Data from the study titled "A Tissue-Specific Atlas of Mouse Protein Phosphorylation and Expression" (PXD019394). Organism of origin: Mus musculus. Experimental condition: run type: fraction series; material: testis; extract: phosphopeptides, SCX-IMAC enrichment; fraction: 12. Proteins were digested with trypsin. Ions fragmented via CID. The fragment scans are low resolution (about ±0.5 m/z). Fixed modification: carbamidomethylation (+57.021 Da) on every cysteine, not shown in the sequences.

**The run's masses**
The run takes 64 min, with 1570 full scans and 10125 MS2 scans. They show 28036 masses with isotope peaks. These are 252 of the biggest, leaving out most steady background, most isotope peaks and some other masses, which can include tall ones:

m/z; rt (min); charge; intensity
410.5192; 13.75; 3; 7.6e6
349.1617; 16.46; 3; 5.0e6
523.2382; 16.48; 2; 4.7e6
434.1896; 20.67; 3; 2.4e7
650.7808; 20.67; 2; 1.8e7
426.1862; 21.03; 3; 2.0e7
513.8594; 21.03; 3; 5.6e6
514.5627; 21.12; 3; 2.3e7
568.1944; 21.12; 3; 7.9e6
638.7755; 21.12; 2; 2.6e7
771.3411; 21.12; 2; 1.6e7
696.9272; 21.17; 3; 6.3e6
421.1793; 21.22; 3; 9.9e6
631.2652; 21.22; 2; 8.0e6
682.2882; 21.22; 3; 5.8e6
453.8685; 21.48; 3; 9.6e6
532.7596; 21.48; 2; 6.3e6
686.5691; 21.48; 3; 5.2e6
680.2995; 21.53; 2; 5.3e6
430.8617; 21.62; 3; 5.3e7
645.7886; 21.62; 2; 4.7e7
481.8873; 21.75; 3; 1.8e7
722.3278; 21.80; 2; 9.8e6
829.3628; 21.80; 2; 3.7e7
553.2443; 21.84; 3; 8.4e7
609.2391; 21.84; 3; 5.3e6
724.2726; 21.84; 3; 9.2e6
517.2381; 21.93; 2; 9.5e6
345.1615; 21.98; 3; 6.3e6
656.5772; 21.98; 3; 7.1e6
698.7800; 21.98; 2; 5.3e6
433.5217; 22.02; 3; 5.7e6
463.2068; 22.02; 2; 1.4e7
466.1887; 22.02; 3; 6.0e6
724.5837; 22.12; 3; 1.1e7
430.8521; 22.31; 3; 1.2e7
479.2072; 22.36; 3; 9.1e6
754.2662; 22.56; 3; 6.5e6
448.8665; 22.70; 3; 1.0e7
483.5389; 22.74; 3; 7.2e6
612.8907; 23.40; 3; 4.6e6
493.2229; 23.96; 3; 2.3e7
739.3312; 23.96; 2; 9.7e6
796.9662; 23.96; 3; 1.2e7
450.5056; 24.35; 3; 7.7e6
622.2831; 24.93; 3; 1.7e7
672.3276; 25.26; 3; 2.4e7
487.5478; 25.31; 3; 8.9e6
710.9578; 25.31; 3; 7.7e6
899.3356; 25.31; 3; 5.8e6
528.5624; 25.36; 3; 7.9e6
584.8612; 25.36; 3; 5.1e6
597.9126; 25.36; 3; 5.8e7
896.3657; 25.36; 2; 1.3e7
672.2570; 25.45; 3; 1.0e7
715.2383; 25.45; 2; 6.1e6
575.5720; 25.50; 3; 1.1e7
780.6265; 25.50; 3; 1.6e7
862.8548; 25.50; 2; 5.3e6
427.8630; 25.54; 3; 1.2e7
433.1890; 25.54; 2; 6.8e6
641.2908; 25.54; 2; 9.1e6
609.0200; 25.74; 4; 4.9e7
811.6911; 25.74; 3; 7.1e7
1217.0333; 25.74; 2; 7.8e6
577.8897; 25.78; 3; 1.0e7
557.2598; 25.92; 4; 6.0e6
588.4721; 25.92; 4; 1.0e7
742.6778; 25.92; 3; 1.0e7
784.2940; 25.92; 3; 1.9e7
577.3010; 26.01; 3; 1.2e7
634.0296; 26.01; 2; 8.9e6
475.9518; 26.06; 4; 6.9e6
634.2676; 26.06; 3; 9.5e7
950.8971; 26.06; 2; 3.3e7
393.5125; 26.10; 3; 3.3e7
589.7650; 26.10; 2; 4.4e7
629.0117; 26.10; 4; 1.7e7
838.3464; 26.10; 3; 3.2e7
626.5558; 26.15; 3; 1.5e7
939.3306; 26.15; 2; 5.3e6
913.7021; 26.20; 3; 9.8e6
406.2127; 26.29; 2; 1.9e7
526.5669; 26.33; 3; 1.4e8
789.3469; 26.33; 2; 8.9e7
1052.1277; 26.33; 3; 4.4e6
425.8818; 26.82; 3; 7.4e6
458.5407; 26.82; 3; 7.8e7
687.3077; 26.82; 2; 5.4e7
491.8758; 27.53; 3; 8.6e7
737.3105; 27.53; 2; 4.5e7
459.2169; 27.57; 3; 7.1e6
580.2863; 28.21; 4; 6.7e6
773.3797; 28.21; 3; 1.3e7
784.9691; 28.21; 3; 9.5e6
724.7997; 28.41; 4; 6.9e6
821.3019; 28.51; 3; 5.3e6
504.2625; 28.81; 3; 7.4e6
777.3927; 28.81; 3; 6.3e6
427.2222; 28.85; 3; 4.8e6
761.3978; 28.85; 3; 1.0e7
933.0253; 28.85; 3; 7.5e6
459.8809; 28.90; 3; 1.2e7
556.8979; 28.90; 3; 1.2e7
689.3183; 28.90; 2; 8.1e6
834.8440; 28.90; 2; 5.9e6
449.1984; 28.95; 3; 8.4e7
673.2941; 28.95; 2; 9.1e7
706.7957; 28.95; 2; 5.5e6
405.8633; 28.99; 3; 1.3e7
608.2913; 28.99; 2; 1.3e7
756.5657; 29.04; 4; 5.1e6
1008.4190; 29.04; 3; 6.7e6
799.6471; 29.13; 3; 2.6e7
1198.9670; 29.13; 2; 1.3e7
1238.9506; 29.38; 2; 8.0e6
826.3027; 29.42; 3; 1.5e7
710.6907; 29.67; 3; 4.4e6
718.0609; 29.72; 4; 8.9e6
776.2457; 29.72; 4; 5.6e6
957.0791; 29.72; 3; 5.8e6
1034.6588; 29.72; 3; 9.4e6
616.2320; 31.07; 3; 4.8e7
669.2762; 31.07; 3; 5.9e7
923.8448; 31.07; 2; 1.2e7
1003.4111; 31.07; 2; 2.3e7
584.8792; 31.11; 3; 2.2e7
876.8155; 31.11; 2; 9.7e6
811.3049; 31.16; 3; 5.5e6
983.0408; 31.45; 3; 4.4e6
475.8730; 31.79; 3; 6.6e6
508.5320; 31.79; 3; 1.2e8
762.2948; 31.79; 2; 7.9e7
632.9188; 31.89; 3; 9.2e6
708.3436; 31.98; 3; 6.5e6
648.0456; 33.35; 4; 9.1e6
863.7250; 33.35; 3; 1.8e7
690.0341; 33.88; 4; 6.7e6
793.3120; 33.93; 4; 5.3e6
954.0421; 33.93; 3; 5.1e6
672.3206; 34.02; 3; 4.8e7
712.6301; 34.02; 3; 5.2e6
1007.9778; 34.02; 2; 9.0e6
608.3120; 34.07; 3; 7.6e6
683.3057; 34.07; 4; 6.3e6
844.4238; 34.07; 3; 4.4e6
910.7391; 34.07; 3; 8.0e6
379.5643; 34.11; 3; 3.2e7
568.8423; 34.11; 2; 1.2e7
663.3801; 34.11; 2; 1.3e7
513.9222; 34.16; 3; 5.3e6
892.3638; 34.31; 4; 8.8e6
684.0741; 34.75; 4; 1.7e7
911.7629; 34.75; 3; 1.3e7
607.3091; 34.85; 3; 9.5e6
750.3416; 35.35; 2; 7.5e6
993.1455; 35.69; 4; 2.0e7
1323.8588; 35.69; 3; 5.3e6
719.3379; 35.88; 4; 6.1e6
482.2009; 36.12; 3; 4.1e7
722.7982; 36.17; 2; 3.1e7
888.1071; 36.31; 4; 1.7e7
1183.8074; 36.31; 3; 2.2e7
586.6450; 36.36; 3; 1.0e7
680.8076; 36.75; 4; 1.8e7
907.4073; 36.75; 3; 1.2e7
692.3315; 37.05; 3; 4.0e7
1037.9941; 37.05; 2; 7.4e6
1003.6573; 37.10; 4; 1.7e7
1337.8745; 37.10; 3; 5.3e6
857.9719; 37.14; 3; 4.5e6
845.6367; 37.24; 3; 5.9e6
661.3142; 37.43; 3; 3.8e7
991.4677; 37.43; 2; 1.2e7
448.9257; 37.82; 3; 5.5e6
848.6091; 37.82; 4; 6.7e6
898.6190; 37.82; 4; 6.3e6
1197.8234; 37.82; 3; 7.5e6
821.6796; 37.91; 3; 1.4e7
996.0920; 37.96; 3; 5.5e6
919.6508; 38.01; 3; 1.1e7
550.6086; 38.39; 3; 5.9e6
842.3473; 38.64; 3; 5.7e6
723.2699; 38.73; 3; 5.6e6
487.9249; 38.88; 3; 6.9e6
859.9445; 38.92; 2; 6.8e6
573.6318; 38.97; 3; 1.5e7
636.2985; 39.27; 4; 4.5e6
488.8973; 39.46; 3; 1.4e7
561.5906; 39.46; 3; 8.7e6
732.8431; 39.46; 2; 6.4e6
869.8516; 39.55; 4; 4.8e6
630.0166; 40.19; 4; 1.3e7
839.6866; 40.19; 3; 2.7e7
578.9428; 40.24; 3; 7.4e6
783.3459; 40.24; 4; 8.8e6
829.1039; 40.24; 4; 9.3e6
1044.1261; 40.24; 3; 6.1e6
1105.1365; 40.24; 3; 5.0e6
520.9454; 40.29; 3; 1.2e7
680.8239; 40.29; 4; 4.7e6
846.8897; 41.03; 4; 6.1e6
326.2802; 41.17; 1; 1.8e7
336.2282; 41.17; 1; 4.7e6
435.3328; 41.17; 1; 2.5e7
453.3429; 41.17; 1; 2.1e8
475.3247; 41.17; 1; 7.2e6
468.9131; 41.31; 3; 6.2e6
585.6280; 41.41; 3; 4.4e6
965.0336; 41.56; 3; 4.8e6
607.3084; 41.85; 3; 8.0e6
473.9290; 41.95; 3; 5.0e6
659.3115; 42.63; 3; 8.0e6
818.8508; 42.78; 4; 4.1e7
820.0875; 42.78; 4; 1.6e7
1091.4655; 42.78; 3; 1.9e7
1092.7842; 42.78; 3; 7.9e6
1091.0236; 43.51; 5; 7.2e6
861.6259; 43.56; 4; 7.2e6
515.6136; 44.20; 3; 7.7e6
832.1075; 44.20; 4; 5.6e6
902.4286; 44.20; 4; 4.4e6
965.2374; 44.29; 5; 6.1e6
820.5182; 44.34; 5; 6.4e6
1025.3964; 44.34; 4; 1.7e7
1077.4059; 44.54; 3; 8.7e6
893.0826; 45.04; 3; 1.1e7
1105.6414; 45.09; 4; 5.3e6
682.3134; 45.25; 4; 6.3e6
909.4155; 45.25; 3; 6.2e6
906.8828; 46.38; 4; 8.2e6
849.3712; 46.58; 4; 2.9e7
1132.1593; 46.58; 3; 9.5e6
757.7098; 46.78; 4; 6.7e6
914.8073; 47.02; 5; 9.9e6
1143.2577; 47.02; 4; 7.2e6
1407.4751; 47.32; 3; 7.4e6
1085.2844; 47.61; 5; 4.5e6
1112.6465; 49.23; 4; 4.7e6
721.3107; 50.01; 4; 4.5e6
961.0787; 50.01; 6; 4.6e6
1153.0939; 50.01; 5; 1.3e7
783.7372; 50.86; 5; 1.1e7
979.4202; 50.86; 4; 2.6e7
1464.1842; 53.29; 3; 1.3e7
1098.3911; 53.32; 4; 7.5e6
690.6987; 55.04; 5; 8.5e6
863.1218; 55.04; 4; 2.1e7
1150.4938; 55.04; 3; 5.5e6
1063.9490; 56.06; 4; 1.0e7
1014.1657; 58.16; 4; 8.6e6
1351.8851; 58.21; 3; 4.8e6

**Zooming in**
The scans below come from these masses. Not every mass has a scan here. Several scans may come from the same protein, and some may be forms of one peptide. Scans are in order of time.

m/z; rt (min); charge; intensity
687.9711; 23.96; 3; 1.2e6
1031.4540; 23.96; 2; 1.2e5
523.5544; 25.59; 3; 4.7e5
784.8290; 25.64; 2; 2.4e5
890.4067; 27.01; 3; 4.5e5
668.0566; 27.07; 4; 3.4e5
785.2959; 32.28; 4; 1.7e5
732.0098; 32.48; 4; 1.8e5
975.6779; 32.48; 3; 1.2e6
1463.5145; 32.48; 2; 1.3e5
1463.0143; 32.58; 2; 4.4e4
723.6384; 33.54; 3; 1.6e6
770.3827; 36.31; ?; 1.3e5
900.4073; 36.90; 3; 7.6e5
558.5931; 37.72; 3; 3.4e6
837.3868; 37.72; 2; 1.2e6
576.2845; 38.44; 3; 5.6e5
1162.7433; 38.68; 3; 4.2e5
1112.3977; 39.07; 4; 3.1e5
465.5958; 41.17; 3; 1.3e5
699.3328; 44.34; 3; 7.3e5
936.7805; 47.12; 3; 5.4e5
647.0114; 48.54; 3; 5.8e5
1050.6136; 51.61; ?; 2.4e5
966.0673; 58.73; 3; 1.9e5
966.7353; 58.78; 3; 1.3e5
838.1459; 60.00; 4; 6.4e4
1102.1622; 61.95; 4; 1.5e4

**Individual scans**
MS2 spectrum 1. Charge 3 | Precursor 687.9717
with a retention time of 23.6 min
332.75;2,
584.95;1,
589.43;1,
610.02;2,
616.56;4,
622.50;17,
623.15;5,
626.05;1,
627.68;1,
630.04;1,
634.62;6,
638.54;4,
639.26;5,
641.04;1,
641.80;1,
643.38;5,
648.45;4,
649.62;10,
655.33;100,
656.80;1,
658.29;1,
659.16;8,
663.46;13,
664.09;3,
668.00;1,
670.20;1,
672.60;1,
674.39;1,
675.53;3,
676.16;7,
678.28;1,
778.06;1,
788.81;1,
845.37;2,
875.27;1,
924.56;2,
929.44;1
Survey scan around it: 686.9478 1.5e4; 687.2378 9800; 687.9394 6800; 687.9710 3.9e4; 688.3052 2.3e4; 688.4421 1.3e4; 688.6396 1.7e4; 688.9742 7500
Peak annotations:
- b11^2, 616.56
- y10-18^2, 622.50
- prec-98^3, 655.33
- y5, 664.09
Peptide candidates: {"RETVVESQSSQS(+79.97)PS(+79.97)PKR": 0.50, "RETVVESQS(+79.97)SQSPS(+79.97)PKR": 0.15, "RETVVESQSS(+79.97)QSPS(+79.97)PKR": 0.15}
The fragments leave the site open.
Protein: MKIAA3013 protein (Scaf11, Q6ZPE9), if the peptide is right

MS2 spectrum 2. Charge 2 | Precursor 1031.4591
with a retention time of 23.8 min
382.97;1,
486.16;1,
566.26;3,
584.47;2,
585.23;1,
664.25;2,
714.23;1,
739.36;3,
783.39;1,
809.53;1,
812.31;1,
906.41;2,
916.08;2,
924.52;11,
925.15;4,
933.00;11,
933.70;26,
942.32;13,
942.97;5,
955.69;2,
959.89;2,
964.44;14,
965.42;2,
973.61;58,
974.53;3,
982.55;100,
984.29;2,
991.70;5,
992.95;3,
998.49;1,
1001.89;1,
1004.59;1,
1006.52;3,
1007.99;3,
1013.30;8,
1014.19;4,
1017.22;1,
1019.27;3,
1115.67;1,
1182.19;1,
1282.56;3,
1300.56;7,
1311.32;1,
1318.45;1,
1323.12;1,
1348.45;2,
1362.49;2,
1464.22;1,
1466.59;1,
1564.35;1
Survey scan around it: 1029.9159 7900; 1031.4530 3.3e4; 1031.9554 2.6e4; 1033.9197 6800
Peak annotations:
- y5-98, 566.26
- y5, 664.25
- b7-98, 783.39
- prec-98^2, 982.55
- b9-98, 998.49
- b12-98, 1300.56
Peptide candidates: {"RETVVES(+79.97)QSSQSPS(+79.97)PKR": 0.60, "RETVVESQS(+79.97)SQSPS(+79.97)PKR": 0.10, "RETVVESQSSQS(+79.97)PS(+79.97)PKR": 0.10}
The fragments leave the site open.
Protein: MKIAA3013 protein (Scaf11, Q6ZPE9), if the peptide is right

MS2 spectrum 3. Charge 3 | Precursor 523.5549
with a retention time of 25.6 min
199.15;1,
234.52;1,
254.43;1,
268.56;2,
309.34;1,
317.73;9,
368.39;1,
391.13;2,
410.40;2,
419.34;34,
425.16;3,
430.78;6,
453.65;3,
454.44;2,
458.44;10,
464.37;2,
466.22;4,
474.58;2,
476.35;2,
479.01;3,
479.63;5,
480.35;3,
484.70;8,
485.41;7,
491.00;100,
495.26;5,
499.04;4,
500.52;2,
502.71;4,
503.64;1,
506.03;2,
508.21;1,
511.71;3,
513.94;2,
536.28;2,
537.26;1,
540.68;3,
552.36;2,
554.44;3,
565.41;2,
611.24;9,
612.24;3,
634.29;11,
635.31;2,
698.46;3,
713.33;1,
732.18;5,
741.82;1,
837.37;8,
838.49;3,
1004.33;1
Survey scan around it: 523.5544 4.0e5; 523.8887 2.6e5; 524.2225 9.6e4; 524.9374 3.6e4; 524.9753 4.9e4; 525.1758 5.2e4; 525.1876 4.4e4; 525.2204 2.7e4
Peak annotations:
- b5-98^2, 317.73
- y3, 391.13
- y7^2, 419.34
- b7-98^2, 430.78
- y8-98^2, 453.65
- b3, 466.22
- b7^2, 479.63
- prec-98^3, 491.00
- y8^2, 502.71
- b9-98^2, 540.68
- y9^2, 552.36
- b4, 565.41
- y5, 611.24
- y5 iso1, 612.24
- b5-98, 634.29
- b5-98 iso1, 635.31
- b5, 732.18
- y7, 837.37
- y7 iso1, 838.49
- y8, 1004.33
Peptide candidates: {"KRT(+79.97)VS(+79.97)PEGYSER": 0.99}
Protein: NK-tumor recognition protein (Nktr, P30415)

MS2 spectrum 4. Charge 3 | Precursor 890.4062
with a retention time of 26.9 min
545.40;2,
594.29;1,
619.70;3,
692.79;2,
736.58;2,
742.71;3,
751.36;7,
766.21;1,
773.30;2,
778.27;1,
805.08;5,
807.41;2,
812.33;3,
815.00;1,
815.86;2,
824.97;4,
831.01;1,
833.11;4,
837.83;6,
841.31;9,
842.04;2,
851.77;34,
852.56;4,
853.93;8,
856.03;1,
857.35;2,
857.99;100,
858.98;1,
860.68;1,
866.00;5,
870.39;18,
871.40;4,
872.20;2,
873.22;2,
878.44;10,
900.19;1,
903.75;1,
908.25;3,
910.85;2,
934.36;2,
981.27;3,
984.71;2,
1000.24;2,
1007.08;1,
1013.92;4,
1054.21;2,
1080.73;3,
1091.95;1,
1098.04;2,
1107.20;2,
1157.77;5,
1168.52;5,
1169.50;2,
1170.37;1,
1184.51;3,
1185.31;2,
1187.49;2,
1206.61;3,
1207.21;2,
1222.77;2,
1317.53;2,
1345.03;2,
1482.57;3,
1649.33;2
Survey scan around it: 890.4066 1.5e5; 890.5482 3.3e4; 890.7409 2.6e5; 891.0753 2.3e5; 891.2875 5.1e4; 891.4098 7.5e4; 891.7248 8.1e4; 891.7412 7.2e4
Peak annotations:
- b14-98^2, 692.79
- y14^2, 751.36
- b8-17, 812.33
- b17-98^2, 851.77
- prec-98^3, 857.99
- y8, 870.39
- y8 iso1, 871.40
- y22-98^2, 1157.77
- b11, 1168.52
- b11 iso1, 1169.50
- y11, 1187.49
- y22^2, 1206.61
- b14, 1482.57
Peptide candidates: {"GTVTGERQS(+79.97)GDGQESTEPVENKVGK": 0.85, "GTVT(+79.97)GERQSGDGQESTEPVENKVGK": 0.10}
The fragments leave the site open.
Protein: Protein CASC3 (Casc3, Q8K3W3)

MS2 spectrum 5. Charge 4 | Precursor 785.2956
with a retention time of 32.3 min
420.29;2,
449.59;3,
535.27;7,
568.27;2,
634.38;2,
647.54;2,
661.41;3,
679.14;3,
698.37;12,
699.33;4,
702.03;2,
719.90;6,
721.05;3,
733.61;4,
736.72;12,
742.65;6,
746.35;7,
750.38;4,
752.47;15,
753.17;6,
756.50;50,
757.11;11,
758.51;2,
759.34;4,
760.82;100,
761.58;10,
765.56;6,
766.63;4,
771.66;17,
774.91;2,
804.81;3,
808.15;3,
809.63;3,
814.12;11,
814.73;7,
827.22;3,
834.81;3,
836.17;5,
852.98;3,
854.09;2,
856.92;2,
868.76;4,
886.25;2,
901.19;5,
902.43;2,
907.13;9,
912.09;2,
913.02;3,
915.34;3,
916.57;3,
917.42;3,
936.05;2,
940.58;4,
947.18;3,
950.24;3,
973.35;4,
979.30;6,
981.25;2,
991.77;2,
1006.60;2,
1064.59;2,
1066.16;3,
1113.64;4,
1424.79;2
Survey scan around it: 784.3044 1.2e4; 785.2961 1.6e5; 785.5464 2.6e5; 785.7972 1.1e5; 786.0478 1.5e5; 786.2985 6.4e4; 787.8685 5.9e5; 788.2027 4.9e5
Peak annotations:
- y4, 420.29
- y5, 535.27
- y6, 698.37
- y6 iso1, 699.33
- b12^2, 746.35
- prec-98^4, 760.82
- b20^3, 771.66
- y7, 827.22
- b23^3, 907.13
- b18-98^2, 1006.60
- b24^2, 1424.79
Peptide candidates: {"ANEGKKET(+79.97)WDT(+79.97)AEEDSGTDSEYDESGK": 0.25, "ANEGKKETWDTAEEDS(+79.97)GTDS(+79.97)EYDESGK": 0.15, "ANEGKKETWDTAEEDS(+79.97)GT(+79.97)DSEYDESGK": 0.15, "ANEGKKET(+79.97)WDTAEEDSGTDS(+79.97)EYDESGK": 0.10}
The fragments leave the site open.
Protein: Ubiquitin carboxyl-terminal hydrolase 47 (Usp47, Q8BY87), if the peptide is right

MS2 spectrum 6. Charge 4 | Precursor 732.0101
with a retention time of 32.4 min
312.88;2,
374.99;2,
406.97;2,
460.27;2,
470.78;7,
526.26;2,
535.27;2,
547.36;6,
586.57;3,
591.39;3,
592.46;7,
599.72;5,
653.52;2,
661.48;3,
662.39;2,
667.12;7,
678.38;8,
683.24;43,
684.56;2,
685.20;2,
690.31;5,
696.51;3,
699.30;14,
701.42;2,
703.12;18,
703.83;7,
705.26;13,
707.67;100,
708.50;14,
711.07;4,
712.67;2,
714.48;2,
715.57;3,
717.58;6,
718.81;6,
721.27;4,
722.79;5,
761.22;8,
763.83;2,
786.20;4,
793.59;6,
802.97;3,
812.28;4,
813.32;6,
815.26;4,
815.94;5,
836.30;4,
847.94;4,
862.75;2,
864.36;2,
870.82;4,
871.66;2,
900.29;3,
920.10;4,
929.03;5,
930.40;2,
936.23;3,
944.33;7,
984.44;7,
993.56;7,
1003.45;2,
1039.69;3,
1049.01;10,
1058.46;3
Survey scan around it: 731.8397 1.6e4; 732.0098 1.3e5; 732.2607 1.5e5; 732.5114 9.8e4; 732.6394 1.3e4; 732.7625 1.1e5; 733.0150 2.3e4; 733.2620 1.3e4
Peak annotations:
- y5, 547.36
- b6, 683.24
- y17-18^3, 699.30
- y17^3, 705.26
- prec-98^4, 707.67
- b7, 812.28
- y14^2, 864.36
Peptide candidates: {"MHDGELEQEEDDEKS(+79.97)DS(+79.97)EDGDLDK": 0.99}
Protein: Midasin (Mdn1, A2ANY6)

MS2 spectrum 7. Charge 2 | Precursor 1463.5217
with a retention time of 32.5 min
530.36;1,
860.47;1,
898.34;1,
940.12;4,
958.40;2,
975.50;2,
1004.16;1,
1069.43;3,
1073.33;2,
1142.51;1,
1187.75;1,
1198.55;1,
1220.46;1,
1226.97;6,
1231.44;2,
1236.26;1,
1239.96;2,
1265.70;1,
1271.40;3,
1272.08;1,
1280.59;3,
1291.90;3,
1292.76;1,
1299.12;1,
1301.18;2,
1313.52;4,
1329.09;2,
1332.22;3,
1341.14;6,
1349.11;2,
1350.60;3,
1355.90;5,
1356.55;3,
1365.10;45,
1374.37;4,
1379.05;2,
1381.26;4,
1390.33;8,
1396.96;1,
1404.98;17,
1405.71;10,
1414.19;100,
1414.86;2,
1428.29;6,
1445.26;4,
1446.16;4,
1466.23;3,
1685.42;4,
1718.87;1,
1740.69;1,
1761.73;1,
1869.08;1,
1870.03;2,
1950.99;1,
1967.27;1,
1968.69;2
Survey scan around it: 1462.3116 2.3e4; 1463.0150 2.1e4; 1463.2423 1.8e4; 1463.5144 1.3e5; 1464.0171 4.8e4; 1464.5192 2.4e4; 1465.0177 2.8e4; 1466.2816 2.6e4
Peak annotations:
- b9, 1069.43
- b21-98^2, 1226.97
- y21^2, 1271.40
- b11, 1313.52
- b22^2, 1332.22
- b23-98^2, 1341.14
- prec-98^2, 1414.19
- b12, 1428.29
- b14, 1685.42
Peptide candidates: {"MHDGELEQEEDDEKS(+79.97)DS(+79.97)EDGDLDK as its M+1 isotope": 0.99}
Protein: Midasin (Mdn1, A2ANY6)

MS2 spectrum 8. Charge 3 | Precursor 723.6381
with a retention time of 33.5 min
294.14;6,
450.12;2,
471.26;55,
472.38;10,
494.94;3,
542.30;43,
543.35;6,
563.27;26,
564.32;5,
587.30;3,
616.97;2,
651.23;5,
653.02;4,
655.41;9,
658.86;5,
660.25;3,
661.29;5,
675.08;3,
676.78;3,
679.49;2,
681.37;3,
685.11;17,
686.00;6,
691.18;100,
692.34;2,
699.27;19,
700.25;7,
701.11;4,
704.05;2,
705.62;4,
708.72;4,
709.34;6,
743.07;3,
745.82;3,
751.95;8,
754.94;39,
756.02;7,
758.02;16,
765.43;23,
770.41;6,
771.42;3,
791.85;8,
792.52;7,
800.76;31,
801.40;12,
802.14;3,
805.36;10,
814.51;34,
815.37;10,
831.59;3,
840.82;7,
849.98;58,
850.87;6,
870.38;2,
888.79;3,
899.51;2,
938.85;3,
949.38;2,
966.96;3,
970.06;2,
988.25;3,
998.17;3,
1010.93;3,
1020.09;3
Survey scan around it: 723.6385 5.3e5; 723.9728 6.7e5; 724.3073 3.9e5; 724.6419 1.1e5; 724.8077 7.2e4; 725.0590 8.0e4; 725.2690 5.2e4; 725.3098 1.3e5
Peak annotations:
- b2, 294.14
- y4, 471.26
- y4 iso1, 472.38
- y5, 542.30
- y5 iso1, 543.35
- b5-98, 563.27
- b5-98 iso1, 564.32
- b11-98^2, 651.23
- y6, 655.41
- b5, 661.29
- prec-98^3, 691.18
- b12-98^2, 708.72
- y13^2, 754.94
- b12^2, 758.02
- b13-98^2, 765.43
- y7, 770.41
- y7 iso1, 771.42
- b14-98^2, 800.76
- b13-18^2, 805.36
- b13^2, 814.51
- b14^2, 849.98
- y8, 899.51
Peptide candidates: {"RHS(+79.97)SLPTES(+79.97)DEDIAPAQR": 0.60, "RHSS(+79.97)LPTES(+79.97)DEDIAPAQR": 0.20, "RHS(+79.97)SLPT(+79.97)ESDEDIAPAQR": 0.05, "RHSSLPT(+79.97)ES(+79.97)DEDIAPAQR": 0.05}
The fragments leave the site open.
Protein: AP-3 complex subunit delta-1 (Ap3d1, O54774)

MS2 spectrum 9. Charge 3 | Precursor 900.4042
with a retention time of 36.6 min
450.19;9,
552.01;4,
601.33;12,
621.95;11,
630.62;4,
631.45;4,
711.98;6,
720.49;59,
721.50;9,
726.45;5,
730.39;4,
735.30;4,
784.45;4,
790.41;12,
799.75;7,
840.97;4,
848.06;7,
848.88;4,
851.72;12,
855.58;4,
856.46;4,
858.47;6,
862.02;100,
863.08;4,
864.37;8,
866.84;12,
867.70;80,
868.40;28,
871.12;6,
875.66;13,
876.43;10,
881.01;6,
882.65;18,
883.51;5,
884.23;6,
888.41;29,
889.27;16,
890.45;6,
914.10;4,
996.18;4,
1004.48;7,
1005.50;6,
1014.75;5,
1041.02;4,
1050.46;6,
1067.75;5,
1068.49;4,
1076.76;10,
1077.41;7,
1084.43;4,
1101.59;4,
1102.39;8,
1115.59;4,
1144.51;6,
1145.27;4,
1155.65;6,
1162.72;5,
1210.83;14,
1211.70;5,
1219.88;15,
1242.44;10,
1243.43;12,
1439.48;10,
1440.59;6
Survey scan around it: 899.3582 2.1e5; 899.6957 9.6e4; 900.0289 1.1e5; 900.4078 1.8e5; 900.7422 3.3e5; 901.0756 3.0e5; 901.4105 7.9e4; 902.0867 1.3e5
Peak annotations:
- b4-18, 450.19
- y5, 601.33
- b11-18^2, 621.95
- y12^2, 720.49
- y6, 730.39
- b14-98^2, 735.30
- y14-98^2 or y20^3, 790.41
- b15-98^2, 799.75
- b16-98^2, 856.46
- prec-98^3, 867.70
- y16-98^2, 888.41
- b21^2 or y21-18^2, 1219.88
- b11-18, 1242.44
- y12, 1439.48
- y12 iso1, 1440.59
Peptide candidates: {"SRSHPCTPVGT(+79.97)PPLQNCEPIESR": 0.30, "SRS(+79.97)HPCTPVGTPPLQNCEPIESR": 0.25, "SRSHPCT(+79.97)PVGTPPLQNCEPIESR": 0.25, "S(+79.97)RSHPCTPVGTPPLQNCEPIESR": 0.20}
The fragments leave the site open.
Protein: EF-hand calcium-binding domain-containing protein 6 (Efcab6, Q6P1E8)

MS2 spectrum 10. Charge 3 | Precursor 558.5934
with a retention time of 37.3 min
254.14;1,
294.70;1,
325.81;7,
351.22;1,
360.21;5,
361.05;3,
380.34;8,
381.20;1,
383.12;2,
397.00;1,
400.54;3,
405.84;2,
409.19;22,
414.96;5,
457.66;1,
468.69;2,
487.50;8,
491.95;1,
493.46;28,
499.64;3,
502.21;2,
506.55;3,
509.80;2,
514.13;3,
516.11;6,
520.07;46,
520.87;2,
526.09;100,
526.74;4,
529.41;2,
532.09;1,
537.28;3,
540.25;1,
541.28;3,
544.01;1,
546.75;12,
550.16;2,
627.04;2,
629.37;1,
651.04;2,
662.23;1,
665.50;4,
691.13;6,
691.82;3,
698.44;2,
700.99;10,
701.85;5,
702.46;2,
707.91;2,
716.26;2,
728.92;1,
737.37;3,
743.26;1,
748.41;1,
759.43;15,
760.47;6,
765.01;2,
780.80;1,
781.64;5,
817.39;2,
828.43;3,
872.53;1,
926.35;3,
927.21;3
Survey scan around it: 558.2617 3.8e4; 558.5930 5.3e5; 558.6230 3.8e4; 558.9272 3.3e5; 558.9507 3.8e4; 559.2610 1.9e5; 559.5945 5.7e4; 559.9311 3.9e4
Peak annotations:
- b6-98^2, 325.81
- y7^2, 380.34
- b7-98^2, 409.19
- y8-98^2, 414.96
- y9^2, 520.07
- prec-98^3, 526.09
- b5-98, 537.28
- y7, 759.43
- y7 iso1, 760.47
- y8-98, 828.43
- y8, 926.35
Peptide candidates: {"SRHS(+79.97)SIS(+79.97)PSTLTLK": 0.45, "SRHSS(+79.97)IS(+79.97)PSTLTLK": 0.30, "S(+79.97)RHSSIS(+79.97)PSTLTLK": 0.20}
The fragments leave the site open.
Protein: Cyclin-dependent kinase 13 (Cdk13, Q69ZA1)

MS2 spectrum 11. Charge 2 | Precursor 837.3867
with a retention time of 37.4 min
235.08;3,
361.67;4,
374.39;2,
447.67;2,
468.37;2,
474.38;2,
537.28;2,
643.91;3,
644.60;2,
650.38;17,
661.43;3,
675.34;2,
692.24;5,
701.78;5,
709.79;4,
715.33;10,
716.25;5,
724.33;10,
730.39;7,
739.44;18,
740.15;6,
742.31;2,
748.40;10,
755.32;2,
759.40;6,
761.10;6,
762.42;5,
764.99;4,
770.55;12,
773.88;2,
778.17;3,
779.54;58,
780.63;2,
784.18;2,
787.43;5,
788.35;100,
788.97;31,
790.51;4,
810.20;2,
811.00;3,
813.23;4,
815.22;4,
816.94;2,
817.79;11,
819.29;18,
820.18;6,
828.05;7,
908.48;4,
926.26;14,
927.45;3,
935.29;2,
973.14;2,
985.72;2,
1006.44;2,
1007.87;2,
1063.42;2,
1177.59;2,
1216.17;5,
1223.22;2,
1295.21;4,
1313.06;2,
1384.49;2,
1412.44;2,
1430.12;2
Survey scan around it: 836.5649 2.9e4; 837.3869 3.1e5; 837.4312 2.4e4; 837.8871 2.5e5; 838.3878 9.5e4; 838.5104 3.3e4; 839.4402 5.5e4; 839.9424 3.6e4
Peak annotations:
- y4, 474.38
- b5-98, 537.28
- b6-98, 650.38
- b13-98^2, 715.33
- b6-18, 730.39
- y7-17, 742.31
- b6, 748.40
- y7, 759.40
- prec-98^2, 788.35
- y8-18, 908.48
- y8, 926.26
- y8 iso1, 927.45
- y12-18, 1412.44
Peptide candidates: {"SRHSS(+79.97)IS(+79.97)PSTLTLK": 0.35, "SRHS(+79.97)SIS(+79.97)PSTLTLK": 0.35, "S(+79.97)RHSSIS(+79.97)PSTLTLK": 0.10}
The fragments leave the site open.
Protein: Cyclin-dependent kinase 13 (Cdk13, Q69ZA1)

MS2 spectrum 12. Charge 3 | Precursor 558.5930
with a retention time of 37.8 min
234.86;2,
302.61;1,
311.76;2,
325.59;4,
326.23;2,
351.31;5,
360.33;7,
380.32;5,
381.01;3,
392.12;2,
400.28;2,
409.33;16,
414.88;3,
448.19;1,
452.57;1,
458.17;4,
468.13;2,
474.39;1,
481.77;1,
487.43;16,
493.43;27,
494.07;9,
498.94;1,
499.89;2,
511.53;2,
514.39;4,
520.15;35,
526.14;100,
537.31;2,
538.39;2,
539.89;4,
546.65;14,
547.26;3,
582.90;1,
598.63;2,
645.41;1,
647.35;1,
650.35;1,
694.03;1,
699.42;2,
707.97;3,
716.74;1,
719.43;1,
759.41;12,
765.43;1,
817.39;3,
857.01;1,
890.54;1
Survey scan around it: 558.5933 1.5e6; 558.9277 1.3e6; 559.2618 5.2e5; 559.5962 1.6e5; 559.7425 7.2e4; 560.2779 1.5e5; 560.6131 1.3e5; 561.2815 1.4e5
Peak annotations:
- b6-98^2, 325.59
- y7^2, 380.32
- b3, 381.01
- b7-98^2, 409.33
- y8-98^2, 414.88
- b4, 468.13
- y9^2, 520.15
- prec-98^3, 526.14
- b12^2, 707.97
- y7, 759.41
- b7-98, 817.39
Peptide candidates: {"SRHSS(+79.97)IS(+79.97)PSTLTLK": 0.70, "SRHS(+79.97)SIS(+79.97)PSTLTLK": 0.20, "S(+79.97)RHSSIS(+79.97)PSTLTLK": 0.05}
The fragments leave the site open.
Protein: Cyclin-dependent kinase 13 (Cdk13, Q69ZA1)

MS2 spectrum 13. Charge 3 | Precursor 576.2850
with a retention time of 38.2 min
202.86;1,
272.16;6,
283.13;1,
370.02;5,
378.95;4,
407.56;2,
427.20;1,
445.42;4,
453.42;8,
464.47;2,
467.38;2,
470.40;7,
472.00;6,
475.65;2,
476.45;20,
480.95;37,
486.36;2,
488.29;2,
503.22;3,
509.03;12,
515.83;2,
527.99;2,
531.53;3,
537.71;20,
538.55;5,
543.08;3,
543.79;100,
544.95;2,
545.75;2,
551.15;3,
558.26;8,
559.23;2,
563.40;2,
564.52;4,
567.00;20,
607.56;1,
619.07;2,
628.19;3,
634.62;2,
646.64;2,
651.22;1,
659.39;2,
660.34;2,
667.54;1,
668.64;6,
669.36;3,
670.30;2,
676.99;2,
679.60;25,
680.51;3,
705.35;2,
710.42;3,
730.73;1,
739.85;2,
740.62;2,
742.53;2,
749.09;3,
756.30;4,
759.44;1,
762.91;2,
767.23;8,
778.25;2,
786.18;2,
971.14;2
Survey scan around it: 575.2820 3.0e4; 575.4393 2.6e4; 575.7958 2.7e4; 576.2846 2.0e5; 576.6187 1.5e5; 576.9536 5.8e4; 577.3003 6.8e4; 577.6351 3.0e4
Peak annotations:
- b3, 370.02
- y4, 445.42
- y14-98^3, 476.45
- y9^2, 480.95
- y14^3, 509.03
- prec-98^3, 543.79
- y5, 558.26
- y5 iso1, 559.23
- y6, 659.39
- b7-98, 669.36
- y13^2, 679.60
- y14^2, 762.91
- b7, 767.23
Peptide candidates: {"SDS(+79.97)PGKDFGPTLGLKK": 0.95, "S(+79.97)DSPGKDFGPTLGLKK": 0.05}
The fragments leave the site open.
Protein: Partitioning defective 3 homolog B (Pard3b, Q9CSB4)

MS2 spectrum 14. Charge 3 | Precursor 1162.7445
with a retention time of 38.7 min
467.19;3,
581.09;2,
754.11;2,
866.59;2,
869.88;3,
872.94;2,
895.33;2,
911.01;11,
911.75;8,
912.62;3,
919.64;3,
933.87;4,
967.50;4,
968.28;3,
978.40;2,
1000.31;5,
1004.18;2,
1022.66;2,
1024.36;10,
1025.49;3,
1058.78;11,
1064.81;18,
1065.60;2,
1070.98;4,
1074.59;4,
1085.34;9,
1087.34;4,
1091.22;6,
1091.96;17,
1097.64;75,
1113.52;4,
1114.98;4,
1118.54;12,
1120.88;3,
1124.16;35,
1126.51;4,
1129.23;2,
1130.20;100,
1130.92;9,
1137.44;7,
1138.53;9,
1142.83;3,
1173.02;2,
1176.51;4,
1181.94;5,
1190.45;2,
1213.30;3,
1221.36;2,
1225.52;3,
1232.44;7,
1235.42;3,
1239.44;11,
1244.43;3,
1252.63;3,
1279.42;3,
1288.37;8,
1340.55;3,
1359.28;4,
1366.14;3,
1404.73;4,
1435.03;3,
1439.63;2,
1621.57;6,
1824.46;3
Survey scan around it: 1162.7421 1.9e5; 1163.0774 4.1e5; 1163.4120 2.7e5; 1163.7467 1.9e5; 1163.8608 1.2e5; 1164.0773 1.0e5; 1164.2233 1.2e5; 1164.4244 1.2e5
Peak annotations:
- y3, 467.19
- y4, 581.09
- b8, 1000.31
- y8, 1024.36
- y17^2, 1064.81
- a9, 1087.34
- b19-98^2, 1126.51
- prec-98^3, 1130.20
- b21-98^2, 1239.44
- b10, 1244.43
- b21-18^2, 1279.42
- b21^2, 1288.37
- b11, 1359.28
- y13, 1621.57
Peptide candidates: {"METHKEEDDEDS(+79.97)S(+79.97)TAS(+79.97)DSDLLSQDNYER": 0.35, "METHKEEDDEDSS(+79.97)T(+79.97)AS(+79.97)DSDLLSQDNYER": 0.10, "METHKEEDDEDS(+79.97)ST(+79.97)AS(+79.97)DSDLLSQDNYER": 0.10, "METHKEEDDEDS(+79.97)S(+79.97)T(+79.97)ASDSDLLSQDNYER": 0.10}
The fragments leave the site open.
Protein: Transmembrane protein 104 (Tmem104, Q3TB48), if the peptide is right

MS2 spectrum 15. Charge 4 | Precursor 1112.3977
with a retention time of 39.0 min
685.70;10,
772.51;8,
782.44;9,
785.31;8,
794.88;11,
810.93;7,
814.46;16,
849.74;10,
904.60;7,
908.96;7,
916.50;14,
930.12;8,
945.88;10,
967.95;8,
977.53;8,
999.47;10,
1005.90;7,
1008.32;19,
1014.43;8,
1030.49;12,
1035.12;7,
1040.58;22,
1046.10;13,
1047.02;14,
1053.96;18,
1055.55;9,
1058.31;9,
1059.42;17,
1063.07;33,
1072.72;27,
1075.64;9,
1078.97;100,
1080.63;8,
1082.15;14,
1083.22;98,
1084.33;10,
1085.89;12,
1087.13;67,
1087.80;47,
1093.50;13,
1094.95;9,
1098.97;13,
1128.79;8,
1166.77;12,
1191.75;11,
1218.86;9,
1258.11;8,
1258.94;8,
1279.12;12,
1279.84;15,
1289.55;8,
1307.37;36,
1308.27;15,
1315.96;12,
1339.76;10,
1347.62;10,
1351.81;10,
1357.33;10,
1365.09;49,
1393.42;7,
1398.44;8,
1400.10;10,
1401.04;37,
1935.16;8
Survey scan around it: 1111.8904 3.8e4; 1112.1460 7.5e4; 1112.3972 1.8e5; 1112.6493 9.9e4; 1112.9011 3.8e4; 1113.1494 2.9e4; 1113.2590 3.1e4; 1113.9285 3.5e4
Peak annotations: no assignments
Peptide candidates: none found

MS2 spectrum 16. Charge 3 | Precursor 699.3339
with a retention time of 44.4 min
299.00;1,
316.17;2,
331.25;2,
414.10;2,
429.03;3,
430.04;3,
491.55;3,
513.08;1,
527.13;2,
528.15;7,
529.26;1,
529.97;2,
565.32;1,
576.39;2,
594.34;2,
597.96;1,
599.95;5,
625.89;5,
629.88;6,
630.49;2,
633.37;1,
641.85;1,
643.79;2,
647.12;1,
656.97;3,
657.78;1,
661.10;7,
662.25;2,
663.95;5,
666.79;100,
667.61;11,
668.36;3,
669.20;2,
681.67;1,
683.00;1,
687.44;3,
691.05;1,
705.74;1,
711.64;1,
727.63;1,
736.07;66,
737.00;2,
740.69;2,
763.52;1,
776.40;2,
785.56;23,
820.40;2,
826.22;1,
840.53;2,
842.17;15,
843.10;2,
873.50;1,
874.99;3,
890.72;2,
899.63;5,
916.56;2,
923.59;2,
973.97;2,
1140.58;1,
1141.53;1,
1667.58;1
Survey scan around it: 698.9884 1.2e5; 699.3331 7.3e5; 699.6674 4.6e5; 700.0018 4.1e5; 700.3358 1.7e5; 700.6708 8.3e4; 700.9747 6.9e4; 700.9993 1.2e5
Peak annotations:
- y2, 331.25
- b3, 414.10
- y16^3, 599.95
- y11^2, 629.88
- y17^3, 643.79
- prec-98^3, 666.79
- y12^2, 687.44
- y13^2, 736.07
- y14^2, 785.56
- y15^2, 842.17
- y16^2, 899.63
- b16-98, 1667.58
Peptide candidates: {"S(+79.97)MDLVPDEGKVQSLADRR": 0.99}
Protein: Partitioning defective 3 homolog B (Pard3b, Q9CSB4)

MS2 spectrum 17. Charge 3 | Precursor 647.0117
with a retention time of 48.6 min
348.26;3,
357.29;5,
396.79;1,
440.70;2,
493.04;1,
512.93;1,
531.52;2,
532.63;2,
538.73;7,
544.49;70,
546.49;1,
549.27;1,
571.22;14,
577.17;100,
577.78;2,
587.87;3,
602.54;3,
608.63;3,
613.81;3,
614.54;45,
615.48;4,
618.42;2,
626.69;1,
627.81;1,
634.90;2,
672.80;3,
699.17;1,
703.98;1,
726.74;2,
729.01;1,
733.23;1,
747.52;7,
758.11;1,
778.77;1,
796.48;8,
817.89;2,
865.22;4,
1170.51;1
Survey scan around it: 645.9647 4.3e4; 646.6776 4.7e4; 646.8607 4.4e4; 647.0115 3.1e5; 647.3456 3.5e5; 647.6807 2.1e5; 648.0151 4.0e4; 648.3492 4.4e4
Peak annotations:
- b3, 348.26
- y6^2, 357.29
- y7^2, 440.70
- y15-98^3, 544.49
- y15-18^3, 571.22
- y15^3, 577.17
- prec-98^3, 614.54
- y11^2, 634.90
- b13^2, 726.74
- y14-98^2, 747.52
- y14^2, 796.48
Peptide candidates: {"LPHPILPFSGS(+79.97)PEALKR": 0.90, "LPHPILPFS(+79.97)GSPEALKR": 0.10}
The fragments leave the site open.
Protein: FYVE, RhoGEF and PH domain-containing protein 6 (Fgd6, Q69ZL1)

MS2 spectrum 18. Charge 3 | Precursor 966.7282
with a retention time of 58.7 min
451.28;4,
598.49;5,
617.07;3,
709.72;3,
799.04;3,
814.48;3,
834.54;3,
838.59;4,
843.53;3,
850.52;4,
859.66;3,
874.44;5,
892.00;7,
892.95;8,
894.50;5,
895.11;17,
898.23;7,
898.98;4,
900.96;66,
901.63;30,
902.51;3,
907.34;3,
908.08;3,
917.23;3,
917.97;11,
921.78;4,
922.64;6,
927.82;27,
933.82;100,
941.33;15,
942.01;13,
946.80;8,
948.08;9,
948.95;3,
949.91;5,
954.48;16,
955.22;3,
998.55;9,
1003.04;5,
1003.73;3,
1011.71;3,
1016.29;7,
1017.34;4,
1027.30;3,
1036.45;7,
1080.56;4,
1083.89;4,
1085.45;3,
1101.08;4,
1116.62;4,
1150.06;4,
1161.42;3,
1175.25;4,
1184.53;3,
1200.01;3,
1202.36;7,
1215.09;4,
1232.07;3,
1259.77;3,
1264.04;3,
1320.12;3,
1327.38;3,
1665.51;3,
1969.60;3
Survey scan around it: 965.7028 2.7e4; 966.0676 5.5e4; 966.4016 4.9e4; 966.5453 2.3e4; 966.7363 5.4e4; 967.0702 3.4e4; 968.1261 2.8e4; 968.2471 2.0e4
Peak annotations:
- b13-98^2, 799.04
- y6, 814.48
- b7, 874.44
- b15-98^2, 892.00
- y15-98^2, 898.23
- y7, 900.96
- prec-98^3, 933.82
- b15^2, 941.33
- b16^2, 998.55
- y16^2, 1011.71
- y8, 1016.29
- y8 iso1, 1017.34
- y17-98^2, 1036.45
- y17^2, 1085.45
- b19-98^2, 1101.08
- b9, 1116.62
- b19^2, 1150.06
- y10-18, 1184.53
- y10, 1202.36
- y21^2, 1320.12
- y13, 1665.51
Peptide candidates: {"KELKDLFELDS(+79.97)S(+79.97)EGEDSTDFFER as its M+2 isotope": 0.90}
Protein: Nucleolar complex protein 2 homolog (Noc2l, Q9WV70)

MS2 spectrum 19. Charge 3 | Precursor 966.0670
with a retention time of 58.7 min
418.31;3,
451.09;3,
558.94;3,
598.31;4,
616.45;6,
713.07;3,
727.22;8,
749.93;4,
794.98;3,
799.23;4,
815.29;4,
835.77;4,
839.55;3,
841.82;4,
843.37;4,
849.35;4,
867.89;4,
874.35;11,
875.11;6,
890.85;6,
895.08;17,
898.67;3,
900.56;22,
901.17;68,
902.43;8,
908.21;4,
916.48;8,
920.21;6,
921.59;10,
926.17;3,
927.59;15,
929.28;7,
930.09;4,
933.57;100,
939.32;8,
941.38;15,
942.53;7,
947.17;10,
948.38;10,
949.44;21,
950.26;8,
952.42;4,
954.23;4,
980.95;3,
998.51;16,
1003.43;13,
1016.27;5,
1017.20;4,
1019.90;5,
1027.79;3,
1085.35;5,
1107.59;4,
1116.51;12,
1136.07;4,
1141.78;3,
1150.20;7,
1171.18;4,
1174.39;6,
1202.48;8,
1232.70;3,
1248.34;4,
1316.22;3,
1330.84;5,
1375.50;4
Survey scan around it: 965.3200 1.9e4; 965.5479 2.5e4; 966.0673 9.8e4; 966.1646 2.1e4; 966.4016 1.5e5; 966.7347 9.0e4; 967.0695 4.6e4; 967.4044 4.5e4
Peak annotations:
- y4, 598.31
- y5, 713.07
- b6, 727.22
- y12^2, 749.93
- y14-98^2, 841.82
- b7, 874.35
- y7, 901.17
- prec-98^3, 933.57
- b15^2, 941.38
- y15^2, 947.17
- b16-98^2, 949.44
- b16^2, 998.51
- b8, 1003.43
- y8, 1016.27
- y8 iso1, 1017.20
- y17^2, 1085.35
- b9, 1116.51
- b20-98^2, 1174.39
- y10, 1202.48
Peptide candidates: {"KELKDLFELDS(+79.97)S(+79.97)EGEDSTDFFER": 0.98}
Protein: Nucleolar complex protein 2 homolog (Noc2l, Q9WV70)

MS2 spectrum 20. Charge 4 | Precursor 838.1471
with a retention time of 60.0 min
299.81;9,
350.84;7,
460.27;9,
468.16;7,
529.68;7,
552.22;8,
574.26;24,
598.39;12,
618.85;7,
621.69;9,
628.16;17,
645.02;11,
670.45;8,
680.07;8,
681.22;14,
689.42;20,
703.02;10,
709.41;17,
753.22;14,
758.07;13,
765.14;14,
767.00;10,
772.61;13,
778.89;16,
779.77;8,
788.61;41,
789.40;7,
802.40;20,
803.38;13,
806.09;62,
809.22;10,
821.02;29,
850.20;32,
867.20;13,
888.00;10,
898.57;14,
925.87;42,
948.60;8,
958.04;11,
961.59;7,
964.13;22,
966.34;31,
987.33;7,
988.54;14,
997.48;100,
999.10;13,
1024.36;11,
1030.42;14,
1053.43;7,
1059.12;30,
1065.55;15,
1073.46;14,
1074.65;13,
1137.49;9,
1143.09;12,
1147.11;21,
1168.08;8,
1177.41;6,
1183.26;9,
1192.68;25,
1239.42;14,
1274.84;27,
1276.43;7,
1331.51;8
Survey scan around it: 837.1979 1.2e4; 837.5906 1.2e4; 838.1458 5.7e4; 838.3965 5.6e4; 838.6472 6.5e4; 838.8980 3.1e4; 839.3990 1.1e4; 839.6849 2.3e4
Peak annotations:
- y4, 460.27
- y10^2, 529.68
- y5, 574.26
- b11^2, 621.69
- y6, 689.42
- b21^3, 788.61
- y7, 802.40
- y7 iso1, 803.38
- y16^2, 850.20
- b24^3, 888.00
- y9, 987.33
- y18^2 or b27^3, 997.48
- y28^3, 1065.55
- b20-18^2, 1137.49
- b22^2, 1239.42
- b23^2, 1274.84
- b24^2, 1331.51
Peptide candidates: {"VGPETEHVYDDDFFQKLDGVANALDNVDAR": 0.99}
Protein: Ubiquitin-like modifier-activating enzyme 1 Y (Uba1y, P31254)

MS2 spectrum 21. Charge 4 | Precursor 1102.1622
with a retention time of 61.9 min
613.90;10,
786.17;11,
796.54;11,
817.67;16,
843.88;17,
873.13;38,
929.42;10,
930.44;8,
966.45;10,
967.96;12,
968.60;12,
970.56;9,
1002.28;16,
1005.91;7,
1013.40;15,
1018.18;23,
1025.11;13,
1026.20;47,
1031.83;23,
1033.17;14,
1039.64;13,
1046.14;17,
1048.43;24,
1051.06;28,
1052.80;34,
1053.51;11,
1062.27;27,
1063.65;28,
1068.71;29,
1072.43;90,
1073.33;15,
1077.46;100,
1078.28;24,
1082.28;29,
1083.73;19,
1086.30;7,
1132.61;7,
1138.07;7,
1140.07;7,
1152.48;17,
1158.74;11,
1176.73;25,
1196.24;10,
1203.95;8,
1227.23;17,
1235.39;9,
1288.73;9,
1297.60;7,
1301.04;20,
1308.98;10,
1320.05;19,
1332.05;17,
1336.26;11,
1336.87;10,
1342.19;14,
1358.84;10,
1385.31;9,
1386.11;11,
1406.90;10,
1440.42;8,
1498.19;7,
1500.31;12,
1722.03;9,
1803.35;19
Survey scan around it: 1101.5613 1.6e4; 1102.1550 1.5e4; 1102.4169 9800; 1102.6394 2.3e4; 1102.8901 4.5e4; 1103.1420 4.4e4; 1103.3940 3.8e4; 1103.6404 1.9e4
Peak annotations: no assignments
Peptide candidates: not identified

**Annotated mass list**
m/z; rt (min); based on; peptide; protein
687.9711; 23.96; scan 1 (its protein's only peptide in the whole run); RETVVESQSSQS(+79.97)PS(+79.97)PKR (uncertain); Scaf11, if the peptide is right (rests on one peptide)
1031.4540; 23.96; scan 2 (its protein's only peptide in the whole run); RETVVES(+79.97)QSSQSPS(+79.97)PKR (uncertain); Scaf11, if the peptide is right (rests on one peptide)
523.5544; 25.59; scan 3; KRT(+79.97)VS(+79.97)PEGYSER; Nktr
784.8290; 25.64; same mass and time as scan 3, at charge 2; KRT(+79.97)VS(+79.97)PEGYSER; Nktr
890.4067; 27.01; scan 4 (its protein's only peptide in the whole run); GTVTGERQS(+79.97)GDGQESTEPVENKVGK (site uncertain); Casc3 (rests on one peptide)
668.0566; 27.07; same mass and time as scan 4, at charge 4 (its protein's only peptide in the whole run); GTVTGERQS(+79.97)GDGQESTEPVENKVGK (site uncertain); Casc3 (rests on one peptide)
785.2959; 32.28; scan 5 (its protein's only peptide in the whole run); ANEGKKET(+79.97)WDT(+79.97)AEEDSGTDSEYDESGK (only a guess); Usp47, if the peptide is right (rests on one peptide)
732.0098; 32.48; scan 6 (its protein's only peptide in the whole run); MHDGELEQEEDDEKS(+79.97)DS(+79.97)EDGDLDK; Mdn1 (rests on one peptide)
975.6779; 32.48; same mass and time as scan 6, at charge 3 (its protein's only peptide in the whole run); MHDGELEQEEDDEKS(+79.97)DS(+79.97)EDGDLDK; Mdn1 (rests on one peptide)
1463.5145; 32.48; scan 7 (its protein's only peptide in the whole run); MHDGELEQEEDDEKS(+79.97)DS(+79.97)EDGDLDK as its M+1 isotope; Mdn1 (rests on one peptide)
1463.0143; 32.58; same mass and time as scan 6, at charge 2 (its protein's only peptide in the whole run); MHDGELEQEEDDEKS(+79.97)DS(+79.97)EDGDLDK; Mdn1 (rests on one peptide)
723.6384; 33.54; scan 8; RHS(+79.97)SLPTES(+79.97)DEDIAPAQR (site uncertain); Ap3d1
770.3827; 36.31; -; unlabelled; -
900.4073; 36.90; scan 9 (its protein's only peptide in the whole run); SRSHPCTPVGT(+79.97)PPLQNCEPIESR (site uncertain); Efcab6 (rests on one peptide)
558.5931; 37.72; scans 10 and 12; SRHSS(+79.97)IS(+79.97)PSTLTLK (site uncertain); Cdk13
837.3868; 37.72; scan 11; SRHSS(+79.97)IS(+79.97)PSTLTLK (site uncertain); Cdk13
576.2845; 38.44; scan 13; SDS(+79.97)PGKDFGPTLGLKK (site uncertain); Pard3b
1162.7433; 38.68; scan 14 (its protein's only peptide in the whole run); METHKEEDDEDS(+79.97)S(+79.97)TAS(+79.97)DSDLLSQDNYER (only a guess); Tmem104, if the peptide is right (rests on one peptide)
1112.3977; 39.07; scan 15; unlabelled; -
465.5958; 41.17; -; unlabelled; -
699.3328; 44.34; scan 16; S(+79.97)MDLVPDEGKVQSLADRR; Pard3b
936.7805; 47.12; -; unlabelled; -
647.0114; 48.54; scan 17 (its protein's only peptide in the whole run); LPHPILPFSGS(+79.97)PEALKR (site uncertain); Fgd6 (rests on one peptide)
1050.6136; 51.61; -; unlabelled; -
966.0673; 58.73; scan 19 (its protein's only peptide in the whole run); KELKDLFELDS(+79.97)S(+79.97)EGEDSTDFFER; Noc2l (rests on one peptide)
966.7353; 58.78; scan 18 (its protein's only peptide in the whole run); KELKDLFELDS(+79.97)S(+79.97)EGEDSTDFFER as its M+2 isotope; Noc2l (rests on one peptide)
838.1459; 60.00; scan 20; VGPETEHVYDDDFFQKLDGVANALDNVDAR; Uba1y
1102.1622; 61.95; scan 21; unlabelled; -

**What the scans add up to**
- Scans 13 and 16: 2 peptides of Partitioning defective 3 homolog B (Pard3b, Q9CSB4). These scans cover residues 710-743 of its 1203 residues.